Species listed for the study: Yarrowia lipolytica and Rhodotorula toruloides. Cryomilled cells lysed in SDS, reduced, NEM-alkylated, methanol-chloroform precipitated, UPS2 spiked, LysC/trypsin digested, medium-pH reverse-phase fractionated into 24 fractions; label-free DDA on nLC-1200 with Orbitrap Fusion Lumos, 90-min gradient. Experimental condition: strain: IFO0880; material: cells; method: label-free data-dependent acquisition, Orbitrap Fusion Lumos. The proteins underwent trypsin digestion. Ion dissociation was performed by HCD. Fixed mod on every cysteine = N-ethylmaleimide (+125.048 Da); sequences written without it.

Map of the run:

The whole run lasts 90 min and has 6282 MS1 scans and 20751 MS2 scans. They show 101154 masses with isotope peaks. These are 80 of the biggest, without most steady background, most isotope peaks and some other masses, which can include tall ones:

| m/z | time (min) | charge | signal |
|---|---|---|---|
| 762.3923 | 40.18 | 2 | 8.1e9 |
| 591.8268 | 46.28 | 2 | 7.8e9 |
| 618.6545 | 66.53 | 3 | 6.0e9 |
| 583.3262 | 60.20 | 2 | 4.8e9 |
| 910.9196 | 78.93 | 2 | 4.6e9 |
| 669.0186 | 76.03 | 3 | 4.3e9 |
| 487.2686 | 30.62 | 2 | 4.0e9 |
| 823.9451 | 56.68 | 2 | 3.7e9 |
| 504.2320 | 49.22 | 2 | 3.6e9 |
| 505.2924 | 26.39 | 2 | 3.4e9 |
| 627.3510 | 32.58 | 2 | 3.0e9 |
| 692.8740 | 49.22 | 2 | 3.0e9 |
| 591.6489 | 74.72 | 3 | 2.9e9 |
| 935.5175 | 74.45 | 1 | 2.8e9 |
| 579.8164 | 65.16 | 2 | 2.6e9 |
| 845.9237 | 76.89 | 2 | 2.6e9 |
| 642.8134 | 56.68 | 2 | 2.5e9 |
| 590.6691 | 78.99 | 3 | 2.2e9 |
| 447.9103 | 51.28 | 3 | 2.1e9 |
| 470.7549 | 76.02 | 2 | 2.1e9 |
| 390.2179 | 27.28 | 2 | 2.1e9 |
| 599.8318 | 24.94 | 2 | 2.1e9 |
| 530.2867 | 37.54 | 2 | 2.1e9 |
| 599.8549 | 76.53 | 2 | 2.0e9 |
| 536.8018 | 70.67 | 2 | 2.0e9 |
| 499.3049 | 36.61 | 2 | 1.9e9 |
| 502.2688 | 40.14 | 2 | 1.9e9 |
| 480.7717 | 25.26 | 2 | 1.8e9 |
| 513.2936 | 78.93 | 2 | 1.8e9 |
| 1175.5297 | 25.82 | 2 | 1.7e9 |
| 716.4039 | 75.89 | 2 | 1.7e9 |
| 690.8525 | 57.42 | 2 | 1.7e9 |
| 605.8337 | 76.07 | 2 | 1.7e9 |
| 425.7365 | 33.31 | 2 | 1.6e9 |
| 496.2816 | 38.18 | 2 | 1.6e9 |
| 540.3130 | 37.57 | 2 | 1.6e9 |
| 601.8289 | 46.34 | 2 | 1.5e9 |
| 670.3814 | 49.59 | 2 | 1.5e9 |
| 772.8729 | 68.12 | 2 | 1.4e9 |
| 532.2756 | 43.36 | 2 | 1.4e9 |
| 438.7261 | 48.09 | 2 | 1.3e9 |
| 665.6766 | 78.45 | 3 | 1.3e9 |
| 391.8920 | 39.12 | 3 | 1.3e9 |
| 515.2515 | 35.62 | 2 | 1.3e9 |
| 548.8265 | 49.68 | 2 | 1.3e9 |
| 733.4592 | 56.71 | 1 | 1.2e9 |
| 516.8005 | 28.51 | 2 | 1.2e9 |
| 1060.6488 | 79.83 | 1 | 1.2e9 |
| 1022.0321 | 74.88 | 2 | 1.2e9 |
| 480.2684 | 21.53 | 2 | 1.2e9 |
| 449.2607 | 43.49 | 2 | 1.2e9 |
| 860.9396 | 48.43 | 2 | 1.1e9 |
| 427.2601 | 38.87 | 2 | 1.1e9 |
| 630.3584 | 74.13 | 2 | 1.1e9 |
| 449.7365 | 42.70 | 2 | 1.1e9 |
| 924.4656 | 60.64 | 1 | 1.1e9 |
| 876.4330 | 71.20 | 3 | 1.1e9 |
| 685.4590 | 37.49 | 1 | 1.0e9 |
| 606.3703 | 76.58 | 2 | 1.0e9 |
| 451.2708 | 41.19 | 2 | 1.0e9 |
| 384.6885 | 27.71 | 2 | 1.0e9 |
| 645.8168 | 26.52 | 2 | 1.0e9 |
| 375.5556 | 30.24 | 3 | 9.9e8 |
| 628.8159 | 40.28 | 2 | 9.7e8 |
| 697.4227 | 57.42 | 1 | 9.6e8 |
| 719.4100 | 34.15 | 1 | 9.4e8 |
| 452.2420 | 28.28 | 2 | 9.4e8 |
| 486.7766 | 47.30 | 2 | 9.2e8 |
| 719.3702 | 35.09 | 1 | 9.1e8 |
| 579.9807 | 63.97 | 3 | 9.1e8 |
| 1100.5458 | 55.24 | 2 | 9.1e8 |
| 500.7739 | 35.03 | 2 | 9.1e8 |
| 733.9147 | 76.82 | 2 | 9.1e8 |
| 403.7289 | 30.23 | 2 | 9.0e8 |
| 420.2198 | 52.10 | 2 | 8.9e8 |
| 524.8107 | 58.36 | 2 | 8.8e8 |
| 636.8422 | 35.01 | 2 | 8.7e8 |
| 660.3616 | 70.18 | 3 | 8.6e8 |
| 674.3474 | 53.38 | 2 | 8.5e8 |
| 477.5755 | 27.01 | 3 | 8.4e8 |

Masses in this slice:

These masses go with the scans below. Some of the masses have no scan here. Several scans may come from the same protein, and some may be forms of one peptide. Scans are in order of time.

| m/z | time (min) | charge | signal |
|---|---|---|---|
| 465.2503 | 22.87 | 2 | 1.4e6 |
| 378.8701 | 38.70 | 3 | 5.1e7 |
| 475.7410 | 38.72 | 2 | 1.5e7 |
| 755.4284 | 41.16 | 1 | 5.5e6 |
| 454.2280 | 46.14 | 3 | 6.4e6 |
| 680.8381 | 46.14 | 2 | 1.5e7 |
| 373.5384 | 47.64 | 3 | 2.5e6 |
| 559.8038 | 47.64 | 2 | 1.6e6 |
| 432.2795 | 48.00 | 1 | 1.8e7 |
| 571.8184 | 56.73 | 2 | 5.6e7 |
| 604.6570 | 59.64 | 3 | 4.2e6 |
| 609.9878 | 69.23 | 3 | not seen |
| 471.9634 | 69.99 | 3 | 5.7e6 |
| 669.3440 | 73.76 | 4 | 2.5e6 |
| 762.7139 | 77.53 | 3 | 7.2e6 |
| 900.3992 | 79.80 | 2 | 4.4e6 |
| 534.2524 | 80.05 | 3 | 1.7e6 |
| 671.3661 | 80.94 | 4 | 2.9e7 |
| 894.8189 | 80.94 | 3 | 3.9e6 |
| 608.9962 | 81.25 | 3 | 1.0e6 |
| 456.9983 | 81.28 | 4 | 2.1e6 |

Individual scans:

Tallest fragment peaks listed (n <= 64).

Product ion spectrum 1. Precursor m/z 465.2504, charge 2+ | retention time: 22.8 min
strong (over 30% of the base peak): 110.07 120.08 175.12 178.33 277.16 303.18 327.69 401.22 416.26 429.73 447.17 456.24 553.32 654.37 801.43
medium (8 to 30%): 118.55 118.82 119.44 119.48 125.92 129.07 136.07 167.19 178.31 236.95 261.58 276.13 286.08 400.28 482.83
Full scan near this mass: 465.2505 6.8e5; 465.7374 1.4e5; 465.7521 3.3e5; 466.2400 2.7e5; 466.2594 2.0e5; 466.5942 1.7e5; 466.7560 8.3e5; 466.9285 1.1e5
Possible sequences:
- AGFTHLQR (99%)
Labelled peaks: 110.07 is H immonium, 120.08 is F immonium, 129.07 is b2, 175.12 is y1, 276.13 is b3, 277.16 is y4^2, 303.18 is y2, 327.69 is y5^2, 401.22 is y6^2, 416.26 is y3, 429.73 is y7^2, 456.24 is prec-H2O^2, 553.32 is y4, 654.37 is y5, 801.43 is y6

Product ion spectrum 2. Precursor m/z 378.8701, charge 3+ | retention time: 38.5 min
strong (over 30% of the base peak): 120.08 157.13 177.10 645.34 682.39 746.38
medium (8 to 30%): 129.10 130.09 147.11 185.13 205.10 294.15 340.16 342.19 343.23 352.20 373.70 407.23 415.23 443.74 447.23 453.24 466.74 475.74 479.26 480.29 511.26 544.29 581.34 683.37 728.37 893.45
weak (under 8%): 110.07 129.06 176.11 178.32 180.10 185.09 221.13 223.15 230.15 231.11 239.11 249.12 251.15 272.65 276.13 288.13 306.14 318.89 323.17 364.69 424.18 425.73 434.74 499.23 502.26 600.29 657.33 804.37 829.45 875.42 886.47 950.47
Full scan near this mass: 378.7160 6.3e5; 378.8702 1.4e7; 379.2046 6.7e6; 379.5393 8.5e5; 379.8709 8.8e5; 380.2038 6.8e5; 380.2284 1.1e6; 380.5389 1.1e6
Possible sequences:
- IAGFTTHLM(ox)K (99%)
Labelled peaks: 110.07 is H immonium, 120.08 is F immonium, 129.06 is int AG, 129.10 is y1-H2O, 130.09 is y1-NH3, 147.11 is y1, 157.13 is a2, 177.10 is int GF-CO, 185.13 is b2, 205.10 is int GF, 221.13 is int FT-CO, 223.15 is int HL-CO, 230.15 is y2-CH4SO, 231.11 is int FT-H2O, 239.11 is int TH, 249.12 is int FT, 251.15 is int HL, 272.65 is y4^2, 276.13 is int AGF, 288.13 is int GFT-H2O, 294.15 is y2, 306.14 is int GFT, 323.17 is y5^2, 340.16 is int TTH, 343.23 is y3-CH4SO, 352.20 is int THL, 364.69 is b7^2, 373.70 is y6^2, 407.23 is y3, 415.23 is y7-CH4SO^2, 443.74 is y8-CH4SO^2, 447.23 is y7^2, 453.24 is int TTHL, 466.74 is y8-H2O^2, 475.74 is y8^2, 479.26 is y9-CH4SO^2, 480.29 is y4-CH4SO, 499.23 is int THLM(ox), 502.26 is y9-H2O^2, 511.26 is y9^2, 544.29 is y4, 581.34 is y5-CH4SO, 645.34 is y5, 682.39 is y6-CH4SO, 728.37 is b7, 746.38 is y6, 829.45 is y7-CH4SO, 886.47 is y8-CH4SO, 893.45 is y7, 950.47 is y8

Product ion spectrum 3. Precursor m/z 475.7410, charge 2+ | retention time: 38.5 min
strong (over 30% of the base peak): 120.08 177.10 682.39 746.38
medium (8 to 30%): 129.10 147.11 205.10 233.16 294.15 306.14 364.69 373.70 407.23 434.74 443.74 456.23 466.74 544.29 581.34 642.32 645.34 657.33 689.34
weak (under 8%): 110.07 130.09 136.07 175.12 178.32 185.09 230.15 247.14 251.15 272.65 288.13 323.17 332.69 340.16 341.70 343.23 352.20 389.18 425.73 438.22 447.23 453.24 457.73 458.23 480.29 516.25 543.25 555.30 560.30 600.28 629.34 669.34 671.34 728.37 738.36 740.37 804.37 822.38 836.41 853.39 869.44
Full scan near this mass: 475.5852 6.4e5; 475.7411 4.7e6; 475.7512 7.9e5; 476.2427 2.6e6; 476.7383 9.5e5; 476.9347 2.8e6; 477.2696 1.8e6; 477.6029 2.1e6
Compared with scan 2, this peptide measures about 184.12 Da lighter. The two peak together, so the shorter may have broken off the longer in the ion source. The peaks in common include scan 2's y3, y4, y4^2, y5, y5^2, y6, y6^2 and y7^2.
Possible sequences:
- GFTTHLM(ox)K (99%)
Labelled peaks: 110.07 is H immonium, 120.08 is F immonium, 129.10 is y1-H2O, 130.09 is y1-NH3, 147.11 is y1, 177.10 is a2, 205.10 is b2, 230.15 is y2-CH4SO, 251.15 is int HL, 272.65 is y4^2, 288.13 is b3-H2O, 294.15 is y2, 306.14 is b3, 323.17 is y5^2, 340.16 is int TTH, 341.70 is y6-CH4SO^2, 343.23 is y3-CH4SO, 352.20 is int THL, 364.69 is y6-H2O^2, 373.70 is y6^2, 389.18 is b4-H2O, 407.23 is y3, 438.22 is y7-H2O^2, 443.74 is prec-CH4SO^2, 447.23 is y7^2, 453.24 is int TTHL, 466.74 is prec-H2O^2, 480.29 is y4-CH4SO, 544.29 is y4, 581.34 is y5-CH4SO, 629.34 is a6, 645.34 is y5, 657.33 is b6, 682.39 is y6-CH4SO, 728.37 is y6-H2O, 740.37 is b7-CH4SO, 746.38 is y6, 804.37 is b7

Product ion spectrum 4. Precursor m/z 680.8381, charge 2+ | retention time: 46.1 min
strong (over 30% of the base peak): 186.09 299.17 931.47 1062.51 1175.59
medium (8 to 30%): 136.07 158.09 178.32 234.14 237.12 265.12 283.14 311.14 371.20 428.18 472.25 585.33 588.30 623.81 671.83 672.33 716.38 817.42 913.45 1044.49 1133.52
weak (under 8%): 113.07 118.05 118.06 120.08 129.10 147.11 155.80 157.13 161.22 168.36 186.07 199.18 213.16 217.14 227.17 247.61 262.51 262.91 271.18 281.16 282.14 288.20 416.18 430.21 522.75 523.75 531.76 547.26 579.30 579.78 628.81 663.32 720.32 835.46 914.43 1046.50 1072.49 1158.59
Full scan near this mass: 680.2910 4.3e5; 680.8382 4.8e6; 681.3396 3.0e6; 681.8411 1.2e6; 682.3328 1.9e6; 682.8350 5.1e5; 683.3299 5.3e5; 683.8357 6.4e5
Possible sequences:
- NALMNTMLTHSK (99%)
Labelled peaks: 129.10 is y1-H2O, 147.11 is y1, 158.09 is a2, 186.09 is b2, 234.14 is y2, 271.18 is a3, 281.16 is b3-H2O, 282.14 is b3-NH3, 299.17 is b3, 371.20 is y3, 430.21 is b4, 472.25 is y4, 522.75 is y9-H2O^2, 531.76 is y9^2, 579.30 is y10-H2O^2, 579.78 is y10-NH3^2, 585.33 is y5, 588.30 is y10^2, 623.81 is y11^2, 671.83 is prec-H2O^2, 672.33 is prec-NH3^2, 716.38 is y6, 817.42 is y7, 913.45 is y8-H2O, 914.43 is y8-NH3, 931.47 is y8, 1044.49 is y9-H2O, 1062.51 is y9, 1175.59 is y10

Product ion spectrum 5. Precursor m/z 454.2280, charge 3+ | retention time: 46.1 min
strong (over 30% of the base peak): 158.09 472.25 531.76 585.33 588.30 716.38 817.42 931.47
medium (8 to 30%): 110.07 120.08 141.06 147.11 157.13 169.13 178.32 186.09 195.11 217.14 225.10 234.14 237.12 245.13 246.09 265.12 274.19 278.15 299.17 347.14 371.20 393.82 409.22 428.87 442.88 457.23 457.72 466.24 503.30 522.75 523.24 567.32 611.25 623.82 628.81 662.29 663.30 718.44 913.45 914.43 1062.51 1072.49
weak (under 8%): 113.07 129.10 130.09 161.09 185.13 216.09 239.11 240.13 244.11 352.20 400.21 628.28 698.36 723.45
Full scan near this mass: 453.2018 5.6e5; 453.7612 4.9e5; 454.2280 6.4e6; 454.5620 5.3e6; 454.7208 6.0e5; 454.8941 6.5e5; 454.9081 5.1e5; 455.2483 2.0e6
Same neutral mass as scan 4, in a different charge state and at about the same time. Shared peaks include scan 4's y5, y6, y7, y8, y9, y9^2, y10^2 and y11^2.
Possible sequences:
- NALMNTMLTHSK (99%)
Labelled peaks: 110.07 is H immonium, 129.10 is y1-H2O, 130.09 is y1-NH3, 147.11 is y1, 157.13 is int AL-CO, 158.09 is a2, 185.13 is int AL, 186.09 is b2, 217.14 is int LM-CO, 225.10 is int HS, 234.14 is y2, 239.11 is int TH, 245.13 is int LM, 246.09 is int MN, 299.17 is b3, 347.14 is int MNT, 352.20 is int LTH, 371.20 is y3, 400.21 is y7-H2O^2, 409.22 is y7^2, 457.23 is y8-H2O^2, 457.72 is y8-NH3^2, 466.24 is y8^2, 472.25 is y4, 522.75 is y9-H2O^2, 523.24 is y9-NH3^2, 531.76 is y9^2, 567.32 is y5-H2O, 585.33 is y5, 588.30 is y10^2, 623.82 is y11^2, 628.28 is b6-NH3, 698.36 is y6-H2O, 716.38 is y6, 817.42 is y7, 913.45 is y8-H2O, 931.47 is y8, 1062.51 is y9

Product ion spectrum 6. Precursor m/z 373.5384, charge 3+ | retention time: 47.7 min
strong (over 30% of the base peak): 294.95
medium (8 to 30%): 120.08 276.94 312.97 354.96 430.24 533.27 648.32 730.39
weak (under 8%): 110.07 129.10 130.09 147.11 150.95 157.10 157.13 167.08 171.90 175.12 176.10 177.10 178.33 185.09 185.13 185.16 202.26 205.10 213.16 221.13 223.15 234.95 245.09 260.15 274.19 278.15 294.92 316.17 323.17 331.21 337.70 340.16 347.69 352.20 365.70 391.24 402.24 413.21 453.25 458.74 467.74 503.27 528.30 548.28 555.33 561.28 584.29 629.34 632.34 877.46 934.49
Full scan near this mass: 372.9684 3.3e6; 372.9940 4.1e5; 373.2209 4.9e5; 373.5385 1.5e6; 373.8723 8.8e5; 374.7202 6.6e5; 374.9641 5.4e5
Relative to scan 2, this peptide measures about 16.00 Da lighter. Recurring here: that scan's b2 and y1. Shifted by that mass: scan 2's y2 to 278.15, y3 to 391.24, y4 to 528.30, y5 to 629.34, y6 to 730.39.
Possible sequences:
- IAGFTTHLMK (99%)
Labelled peaks: 110.07 is H immonium, 120.08 is F immonium, 129.10 is y1-H2O, 130.09 is y1-NH3, 147.11 is y1, 157.13 is a2, 185.13 is b2, 278.15 is y2, 340.16 is int TTH, 352.20 is int THL, 365.70 is y6^2, 391.24 is y3, 453.25 is int TTHL, 458.74 is y8-H2O^2, 467.74 is y8^2, 503.27 is y9^2, 528.30 is y4, 629.34 is y5, 730.39 is y6, 877.46 is y7

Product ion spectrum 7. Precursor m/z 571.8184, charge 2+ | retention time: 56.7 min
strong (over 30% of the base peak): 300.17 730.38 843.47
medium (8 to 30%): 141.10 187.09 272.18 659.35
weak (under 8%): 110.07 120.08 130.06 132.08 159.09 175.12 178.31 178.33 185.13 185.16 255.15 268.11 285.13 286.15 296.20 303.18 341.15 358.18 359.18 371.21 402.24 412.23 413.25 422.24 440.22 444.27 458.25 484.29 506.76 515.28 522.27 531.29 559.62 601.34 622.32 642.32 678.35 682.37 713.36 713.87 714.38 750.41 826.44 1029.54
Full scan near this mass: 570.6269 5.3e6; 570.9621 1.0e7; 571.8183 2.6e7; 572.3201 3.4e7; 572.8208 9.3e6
Possible sequences:
- LWLAQEVQR (99%)
Labelled peaks: 159.09 is W immonium, 175.12 is y1, 185.13 is int LA, 272.18 is a2, 300.17 is b2, 303.18 is y2, 371.21 is int WLA, 402.24 is y3, 413.25 is b3, 422.24 is y7^2, 484.29 is b4, 506.76 is y8-NH3^2, 515.28 is y8^2, 531.29 is y4, 642.32 is y5-NH3, 659.35 is y5, 713.36 is y6-NH3, 730.38 is y6, 826.44 is y7-NH3, 843.47 is y7, 1029.54 is y8

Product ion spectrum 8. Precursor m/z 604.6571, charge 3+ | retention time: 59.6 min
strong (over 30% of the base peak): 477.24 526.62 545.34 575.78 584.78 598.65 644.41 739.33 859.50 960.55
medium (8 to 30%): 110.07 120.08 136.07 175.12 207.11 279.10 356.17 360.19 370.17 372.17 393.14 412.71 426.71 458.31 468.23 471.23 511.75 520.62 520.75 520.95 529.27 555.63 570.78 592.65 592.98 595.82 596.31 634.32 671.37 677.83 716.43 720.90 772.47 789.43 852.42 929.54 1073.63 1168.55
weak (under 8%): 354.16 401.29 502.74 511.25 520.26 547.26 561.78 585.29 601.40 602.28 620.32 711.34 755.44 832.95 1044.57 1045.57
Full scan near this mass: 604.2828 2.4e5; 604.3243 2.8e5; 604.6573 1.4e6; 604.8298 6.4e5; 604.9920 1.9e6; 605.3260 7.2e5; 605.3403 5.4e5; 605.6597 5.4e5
Possible sequences:
- FSHVMHLTSQVSGLLR (99%)
Labelled peaks: 110.07 is H immonium, 120.08 is F immonium, 175.12 is y1, 207.11 is a2, 354.16 is b3-H2O, 370.17 is b6^2, 372.17 is b3, 401.29 is y3, 426.71 is b7^2, 458.31 is y4, 468.23 is b8-H2O^2, 471.23 is b4, 477.24 is b8^2, 511.75 is b9-H2O^2, 520.75 is b9^2, 526.62 is y14^3, 545.34 is y5, 555.63 is y15^3, 575.78 is b10-H2O^2, 584.78 is b10^2, 598.65 is prec-H2O^3, 602.28 is b5, 634.32 is b11^2, 644.41 is y6, 671.37 is y12^2, 677.83 is b12^2, 720.90 is y13^2, 739.33 is b6, 755.44 is y7-NH3, 772.47 is y7, 789.43 is y14^2, 832.95 is y15^2, 852.42 is b7, 859.50 is y8, 960.55 is y9, 1073.63 is y10, 1168.55 is b10

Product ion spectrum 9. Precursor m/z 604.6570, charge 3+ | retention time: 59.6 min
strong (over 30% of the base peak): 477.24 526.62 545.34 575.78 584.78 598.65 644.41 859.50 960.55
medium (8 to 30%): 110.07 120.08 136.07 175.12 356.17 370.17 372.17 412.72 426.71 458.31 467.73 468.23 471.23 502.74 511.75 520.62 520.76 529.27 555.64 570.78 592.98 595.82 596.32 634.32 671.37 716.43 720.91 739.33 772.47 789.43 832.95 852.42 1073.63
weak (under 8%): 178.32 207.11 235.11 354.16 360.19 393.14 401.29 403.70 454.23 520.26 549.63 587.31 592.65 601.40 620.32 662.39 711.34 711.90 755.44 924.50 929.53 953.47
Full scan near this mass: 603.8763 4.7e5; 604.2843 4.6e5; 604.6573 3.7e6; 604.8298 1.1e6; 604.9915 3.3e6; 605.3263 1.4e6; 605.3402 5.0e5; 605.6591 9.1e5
The same precursor as scan 8 and at about the same time. The peaks in common include that scan's y9, y10, y12^2, y13^2, y14^2, y14^3, y15^2 and y15^3.
Possible sequences:
- FSHVMHLTSQVSGLLR (99%)
Labelled peaks: 110.07 is H immonium, 120.08 is F immonium, 175.12 is y1, 207.11 is a2, 235.11 is b2, 354.16 is b3-H2O, 370.17 is b6^2, 372.17 is b3, 401.29 is y3, 426.71 is b7^2, 458.31 is y4, 468.23 is b8-H2O^2, 471.23 is b4, 477.24 is b8^2, 511.75 is b9-H2O^2, 520.76 is b9^2, 526.62 is y14^3, 545.34 is y5, 555.64 is y15^3, 575.78 is b10-H2O^2, 584.78 is b10^2, 598.65 is prec-H2O^3, 634.32 is b11^2, 644.41 is y6, 671.37 is y12^2, 711.34 is a6, 711.90 is y13-H2O^2, 720.91 is y13^2, 739.33 is b6, 755.44 is y7-NH3, 772.47 is y7, 789.43 is y14^2, 832.95 is y15^2, 852.42 is b7, 859.50 is y8, 953.47 is b8, 960.55 is y9, 1073.63 is y10

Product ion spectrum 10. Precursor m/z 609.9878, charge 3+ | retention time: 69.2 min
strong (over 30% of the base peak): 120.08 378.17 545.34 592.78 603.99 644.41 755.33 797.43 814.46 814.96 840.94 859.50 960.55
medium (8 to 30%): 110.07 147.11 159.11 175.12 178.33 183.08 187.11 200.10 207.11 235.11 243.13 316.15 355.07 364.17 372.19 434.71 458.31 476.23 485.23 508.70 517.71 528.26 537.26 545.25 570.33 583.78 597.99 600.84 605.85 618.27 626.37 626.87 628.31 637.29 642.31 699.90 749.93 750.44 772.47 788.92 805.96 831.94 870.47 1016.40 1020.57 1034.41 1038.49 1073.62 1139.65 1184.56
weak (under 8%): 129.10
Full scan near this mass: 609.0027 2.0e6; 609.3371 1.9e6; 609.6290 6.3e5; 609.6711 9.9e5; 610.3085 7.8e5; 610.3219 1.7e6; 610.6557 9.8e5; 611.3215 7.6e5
Relative to scan 8, this peptide measures about 15.99 Da heavier. Shared peaks include scan 8's y1, y4, y5, y6, y7, y8 and y9. Moved by the same mass, divided by the ion's charge: that scan's b5 to 618.27, b6 to 755.33, b6^2 to 378.17, b7^2 to 434.71, b8^2 to 485.23.
Possible sequences:
- FSHVM(ox)HLTSQVSGLLR (99%)
Labelled peaks: 110.07 is H immonium, 120.08 is F immonium, 159.11 is int VS-CO, 175.12 is y1, 187.11 is int VS, 207.11 is a2, 235.11 is b2, 378.17 is b6^2, 434.71 is b7^2, 458.31 is y4, 476.23 is b8-H2O^2, 485.23 is b8^2, 545.34 is y5, 583.78 is b10-H2O^2, 592.78 is b10^2, 603.99 is prec-H2O^3, 605.85 is y11^2, 618.27 is b5, 642.31 is b11^2, 644.41 is y6, 755.33 is b6, 772.47 is y7, 788.92 is y14-NH3^2, 797.43 is y14^2, 831.94 is y15-H2O^2, 840.94 is y15^2, 859.50 is y8, 960.55 is y9, 1038.49 is b9-H2O, 1184.56 is b10

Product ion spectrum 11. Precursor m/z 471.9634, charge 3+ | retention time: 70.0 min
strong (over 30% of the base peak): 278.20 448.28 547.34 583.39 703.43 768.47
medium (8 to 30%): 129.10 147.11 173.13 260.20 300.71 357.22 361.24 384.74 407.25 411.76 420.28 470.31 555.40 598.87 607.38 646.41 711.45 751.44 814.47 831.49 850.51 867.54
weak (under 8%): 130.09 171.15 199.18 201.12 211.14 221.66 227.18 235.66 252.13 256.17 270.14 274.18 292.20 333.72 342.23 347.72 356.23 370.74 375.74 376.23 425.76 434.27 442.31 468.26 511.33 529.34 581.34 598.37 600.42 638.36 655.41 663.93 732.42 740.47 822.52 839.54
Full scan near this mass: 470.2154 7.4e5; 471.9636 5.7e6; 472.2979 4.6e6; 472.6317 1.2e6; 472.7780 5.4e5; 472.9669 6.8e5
Possible sequences:
- SLRILQGVVSTLK (99%)
Labelled peaks: 129.10 is y1-H2O, 130.09 is y1-NH3, 147.11 is y1, 173.13 is a2, 199.18 is int IL-CO, 201.12 is b2, 227.18 is int IL, 235.66 is b4^2, 256.17 is int GVV, 260.20 is y2, 274.18 is y5^2, 292.20 is b5^2, 347.72 is b6-NH3^2, 356.23 is b6^2, 357.22 is b3, 361.24 is y3, 375.74 is b7-H2O^2, 376.23 is b7-NH3^2, 384.74 is b7^2, 407.25 is y8-H2O^2, 425.76 is b8-NH3^2, 434.27 is b8^2, 442.31 is a4, 448.28 is y4, 470.31 is b4, 511.33 is int RILQ, 529.34 is y10^2, 547.34 is y5, 555.40 is a5, 583.39 is b5, 598.87 is y11-NH3^2, 607.38 is y11^2, 646.41 is y6, 663.93 is y12^2, 703.43 is y7, 711.45 is b6, 740.47 is a7, 751.44 is b7-NH3, 768.47 is b7, 814.47 is y8-NH3, 831.49 is y8, 839.54 is a8, 850.51 is b8-NH3, 867.54 is b8

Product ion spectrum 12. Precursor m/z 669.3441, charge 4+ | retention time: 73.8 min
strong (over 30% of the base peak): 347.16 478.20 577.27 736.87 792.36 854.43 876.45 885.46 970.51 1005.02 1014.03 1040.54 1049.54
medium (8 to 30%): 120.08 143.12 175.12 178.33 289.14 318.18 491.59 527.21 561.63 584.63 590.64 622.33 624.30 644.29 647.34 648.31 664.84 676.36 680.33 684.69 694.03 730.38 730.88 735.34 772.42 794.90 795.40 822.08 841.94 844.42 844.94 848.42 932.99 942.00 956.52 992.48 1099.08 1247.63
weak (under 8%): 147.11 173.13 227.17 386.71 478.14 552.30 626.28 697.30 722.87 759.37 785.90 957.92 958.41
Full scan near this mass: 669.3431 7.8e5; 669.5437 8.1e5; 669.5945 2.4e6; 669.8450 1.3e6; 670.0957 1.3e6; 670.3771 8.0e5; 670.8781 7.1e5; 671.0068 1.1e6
Possible sequences:
- IPFCRPASLHPQPLSLGSAVMGDR (99%)
Labelled peaks: 120.08 is F immonium, 175.12 is y1, 289.14 is y5^2, 347.16 is y3, 478.20 is y4, 491.59 is b12^3, 561.63 is b14^3, 577.27 is y5, 590.64 is b15^3, 647.34 is b17^3, 648.31 is y6, 664.84 is prec-H2O^4, 735.34 is y7, 736.87 is b12^2, 792.36 is y8, 822.08 is y22^3, 841.94 is b14^2, 854.43 is y23^3, 876.45 is b15-H2O^2, 885.46 is b15^2, 932.99 is b16-H2O^2, 942.00 is b16^2, 970.51 is b17^2, 992.48 is y10, 1005.02 is b18-H2O^2, 1014.03 is b18^2, 1040.54 is b19-H2O^2, 1049.54 is b19^2, 1099.08 is b20^2, 1247.63 is b10

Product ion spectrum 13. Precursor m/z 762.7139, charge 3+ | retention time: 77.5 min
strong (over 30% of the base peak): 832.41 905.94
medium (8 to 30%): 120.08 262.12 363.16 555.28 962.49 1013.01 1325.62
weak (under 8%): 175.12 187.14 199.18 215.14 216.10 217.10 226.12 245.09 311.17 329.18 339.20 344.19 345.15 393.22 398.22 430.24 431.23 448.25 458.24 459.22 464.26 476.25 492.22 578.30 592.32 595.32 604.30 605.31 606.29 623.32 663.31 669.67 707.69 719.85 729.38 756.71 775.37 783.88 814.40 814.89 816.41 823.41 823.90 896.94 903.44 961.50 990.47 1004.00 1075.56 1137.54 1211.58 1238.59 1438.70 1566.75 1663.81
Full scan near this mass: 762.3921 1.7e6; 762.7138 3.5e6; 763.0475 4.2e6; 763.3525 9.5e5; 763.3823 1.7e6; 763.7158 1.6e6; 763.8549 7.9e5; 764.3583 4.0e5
Possible sequences:
- FNTLFPQISTFSSSHQAFAR (99%)
Labelled peaks: 120.08 is F immonium, 175.12 is y1, 187.14 is int TL-CO, 215.14 is int TL, 216.10 is int NT, 226.12 is int PQ, 245.09 is b2-NH3, 262.12 is b2, 311.17 is int NTL-H2O, 329.18 is int NTL, 339.20 is int PQI, 345.15 is b3-H2O, 363.16 is b3, 393.22 is y3, 448.25 is a4, 458.24 is b4-H2O, 459.22 is b4-NH3, 464.26 is y4, 476.25 is b4, 592.32 is y5, 595.32 is a5, 605.31 is b5-H2O, 606.29 is b5-NH3, 623.32 is b5, 663.31 is y12^2, 719.85 is y13^2, 729.38 is y6, 756.71 is prec-H2O^3, 775.37 is y14-NH3^2, 783.88 is y14^2, 816.41 is y7, 823.41 is y15-H2O^2, 823.90 is y15-NH3^2, 832.41 is y15^2, 896.94 is y16-H2O^2, 903.44 is y8, 905.94 is y16^2, 962.49 is y17^2, 990.47 is y9, 1004.00 is y18-H2O^2, 1013.01 is y18^2, 1137.54 is y10, 1238.59 is y11, 1325.62 is y12, 1438.70 is y13, 1663.81 is y15

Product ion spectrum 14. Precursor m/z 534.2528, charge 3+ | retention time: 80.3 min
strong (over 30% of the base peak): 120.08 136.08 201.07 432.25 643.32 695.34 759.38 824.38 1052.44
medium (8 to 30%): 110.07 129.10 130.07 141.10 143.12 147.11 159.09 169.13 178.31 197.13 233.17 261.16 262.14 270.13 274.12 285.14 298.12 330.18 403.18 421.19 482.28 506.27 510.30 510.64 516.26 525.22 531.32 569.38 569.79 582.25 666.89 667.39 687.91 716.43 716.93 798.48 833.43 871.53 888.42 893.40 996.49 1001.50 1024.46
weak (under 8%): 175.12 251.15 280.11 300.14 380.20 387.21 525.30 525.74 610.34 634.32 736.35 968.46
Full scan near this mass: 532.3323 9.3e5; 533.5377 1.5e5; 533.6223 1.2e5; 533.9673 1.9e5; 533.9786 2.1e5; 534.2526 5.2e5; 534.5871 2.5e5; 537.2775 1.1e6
Possible sequences:
- EWFHLECVGLDK (99%)
Labelled peaks: 110.07 is H immonium, 120.08 is F immonium, 129.10 is y1-H2O, 147.11 is y1, 159.09 is W immonium, 251.15 is int HL, 262.14 is y2, 285.14 is int FH, 298.12 is b2-H2O, 380.20 is y6^2, 432.25 is y4, 531.32 is y5, 569.79 is y9^2, 582.25 is b4-H2O, 634.32 is y10-H2O^2, 643.32 is y10^2, 695.34 is b5-H2O, 736.35 is y11^2, 759.38 is y6, 824.38 is b6-H2O, 888.42 is y7, 1001.50 is y8, 1052.44 is b7-H2O

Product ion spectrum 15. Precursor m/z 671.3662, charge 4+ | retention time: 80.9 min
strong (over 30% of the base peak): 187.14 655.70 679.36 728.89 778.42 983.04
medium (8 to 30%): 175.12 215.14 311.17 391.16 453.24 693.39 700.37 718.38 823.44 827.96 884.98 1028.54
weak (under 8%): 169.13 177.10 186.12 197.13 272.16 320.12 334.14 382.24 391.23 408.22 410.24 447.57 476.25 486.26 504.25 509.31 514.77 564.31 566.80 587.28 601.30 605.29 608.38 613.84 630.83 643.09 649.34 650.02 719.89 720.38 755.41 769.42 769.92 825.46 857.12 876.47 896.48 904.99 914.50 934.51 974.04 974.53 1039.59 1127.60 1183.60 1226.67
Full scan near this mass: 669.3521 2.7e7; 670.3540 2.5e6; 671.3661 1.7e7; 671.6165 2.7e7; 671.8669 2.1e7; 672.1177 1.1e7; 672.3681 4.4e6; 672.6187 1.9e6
Possible sequences:
- TLGFDALPVNVVVPQTFNERPGRR (99%)
Labelled peaks: 175.12 is y1, 187.14 is a2, 197.13 is b2-H2O, 215.14 is b2, 272.16 is b3, 311.17 is int PVN, 320.12 is int GFD, 334.14 is int FDA, 391.16 is int FNE, 410.24 is int PVNV, 453.24 is y11^3, 486.26 is y12^3, 509.31 is int PVNVV, 566.80 is y9^2, 587.28 is b6-H2O, 605.29 is b6, 608.38 is int PVNVVV, 630.83 is y10^2, 655.70 is y17^3, 679.36 is y11^2, 693.39 is y18^3, 700.37 is b7-H2O, 718.38 is b7, 719.89 is y12-H2O^2, 720.38 is y12-NH3^2, 728.89 is y12^2, 755.41 is y20^3, 769.42 is y13-H2O^2, 769.92 is y13-NH3^2, 778.42 is y13^2, 823.44 is y22^3, 827.96 is y14^2, 876.47 is y15-NH3^2, 884.98 is y15^2, 896.48 is b9-H2O, 914.50 is b9, 934.51 is y16^2, 974.04 is y17-H2O^2, 974.53 is y17-NH3^2, 983.04 is y17^2, 1028.54 is b10, 1039.59 is y18^2, 1127.60 is b11, 1226.67 is b12

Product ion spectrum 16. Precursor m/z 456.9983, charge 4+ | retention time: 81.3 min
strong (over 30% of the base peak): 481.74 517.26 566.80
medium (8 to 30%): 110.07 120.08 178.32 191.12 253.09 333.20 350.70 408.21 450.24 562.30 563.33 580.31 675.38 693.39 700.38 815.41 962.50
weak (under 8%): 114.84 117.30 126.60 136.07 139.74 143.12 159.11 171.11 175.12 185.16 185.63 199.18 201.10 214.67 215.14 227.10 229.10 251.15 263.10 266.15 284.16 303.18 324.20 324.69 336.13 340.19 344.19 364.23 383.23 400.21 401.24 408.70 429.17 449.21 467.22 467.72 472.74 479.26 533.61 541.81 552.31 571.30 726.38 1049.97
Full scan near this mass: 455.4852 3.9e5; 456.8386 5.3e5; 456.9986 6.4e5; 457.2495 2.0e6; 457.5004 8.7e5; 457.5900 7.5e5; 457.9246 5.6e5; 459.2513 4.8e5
Possible sequences:
- LLHDTIVAFDHLFQR (99%)
Labelled peaks: 110.07 is H immonium, 120.08 is F immonium, 143.12 is int VA-CO, 171.11 is int VA, 175.12 is y1, 199.18 is a2, 215.14 is int TI, 251.15 is int LH, 253.09 is int HD, 263.10 is int FD, 303.18 is y2, 350.70 is y5^2, 364.23 is b3, 408.21 is y6^2, 450.24 is y3, 467.22 is int LHDT, 472.74 is y7-H2O^2, 479.26 is b4, 481.74 is y7^2, 517.26 is y8^2, 533.61 is y13^3, 552.31 is a5, 562.30 is b5-H2O, 563.33 is y4, 566.80 is y9^2, 571.30 is y14^3, 580.31 is b5, 675.38 is b6-H2O, 693.39 is b6, 700.38 is y5, 815.41 is y6

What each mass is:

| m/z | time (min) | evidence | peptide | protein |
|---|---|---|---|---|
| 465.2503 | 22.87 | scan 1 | AGFTHLQR | argininosuccinate lyase (A0A0K3CRK9) |
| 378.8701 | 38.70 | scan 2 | IAGFTTHLM(ox)K | 40S ribosomal protein S17 (A0A2T0ADX7) |
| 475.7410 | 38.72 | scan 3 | GFTTHLM(ox)K | 40S ribosomal protein S17 (A0A2T0ADX7) |
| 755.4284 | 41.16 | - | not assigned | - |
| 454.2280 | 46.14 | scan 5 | NALMNTMLTHSK | Mannosyl-oligosaccharide glucosidase (A0A0K3CJP7) |
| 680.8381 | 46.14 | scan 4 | NALMNTMLTHSK | Mannosyl-oligosaccharide glucosidase (A0A0K3CJP7) |
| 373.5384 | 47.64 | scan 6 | IAGFTTHLMK | 40S ribosomal protein S17 (A0A2T0ADX7) |
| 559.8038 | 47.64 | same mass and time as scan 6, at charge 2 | IAGFTTHLMK | 40S ribosomal protein S17 (A0A2T0ADX7) |
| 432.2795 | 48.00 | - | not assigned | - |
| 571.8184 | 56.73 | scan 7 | LWLAQEVQR | argininosuccinate lyase (A0A0K3CRK9) |
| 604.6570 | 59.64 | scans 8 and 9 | FSHVMHLTSQVSGLLR | ADC synthase (A0A0K3CFQ4) |
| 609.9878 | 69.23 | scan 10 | FSHVM(ox)HLTSQVSGLLR | ADC synthase (A0A0K3CFQ4) |
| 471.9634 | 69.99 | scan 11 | SLRILQGVVSTLK | argininosuccinate lyase (A0A0K3CRK9) |
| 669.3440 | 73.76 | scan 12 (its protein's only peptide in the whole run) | IPFCRPASLHPQPLSLGSAVMGDR | Transmembrane 9 superfamily member (A0A0K3CAU8) (rests on one peptide) |
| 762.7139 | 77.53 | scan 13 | FNTLFPQISTFSSSHQAFAR | Mannosyl-oligosaccharide glucosidase (A0A0K3CJP7) |
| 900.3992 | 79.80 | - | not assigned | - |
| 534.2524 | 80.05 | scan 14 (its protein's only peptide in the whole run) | EWFHLECVGLDK | Chromatin modification-related protein (A0A0K3CLT3) (rests on one peptide) |
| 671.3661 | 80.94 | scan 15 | TLGFDALPVNVVVPQTFNERPGRR | 40S ribosomal protein S17 (A0A2T0ADX7) |
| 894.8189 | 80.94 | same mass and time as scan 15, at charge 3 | TLGFDALPVNVVVPQTFNERPGRR | 40S ribosomal protein S17 (A0A2T0ADX7) |
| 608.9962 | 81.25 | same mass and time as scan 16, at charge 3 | LLHDTIVAFDHLFQR | ADC synthase (A0A0K3CFQ4) |
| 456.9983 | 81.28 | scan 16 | LLHDTIVAFDHLFQR | ADC synthase (A0A0K3CFQ4) |

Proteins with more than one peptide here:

- Scans 1, 7 and 11: 3 peptides of argininosuccinate lyase (FGENESH: predicted gene_17.56, A0A0K3CRK9). These scans cover residues 127-135, 160-167 and 346-358 of its 468 residues.
- Scans 2, 3, 6 and 15: 3 peptides of 40S ribosomal protein S17 (AAT19DRAFT_13224, A0A2T0ADX7). These scans cover residues 116-125 and 176-199 of its 209 residues.
- Scans 4, 5 and 13: 2 peptides of Mannosyl-oligosaccharide glucosidase (FGENESH: predicted gene_11.256, A0A0K3CJP7). These scans cover residues 238-249 and 325-344 of its 808 residues.
- Scans 8, 9, 10 and 16: 2 peptides of ADC synthase (FGENESH: predicted gene_7.14, A0A0K3CFQ4). These scans cover residues 159-173 and 396-411 of its 531 residues.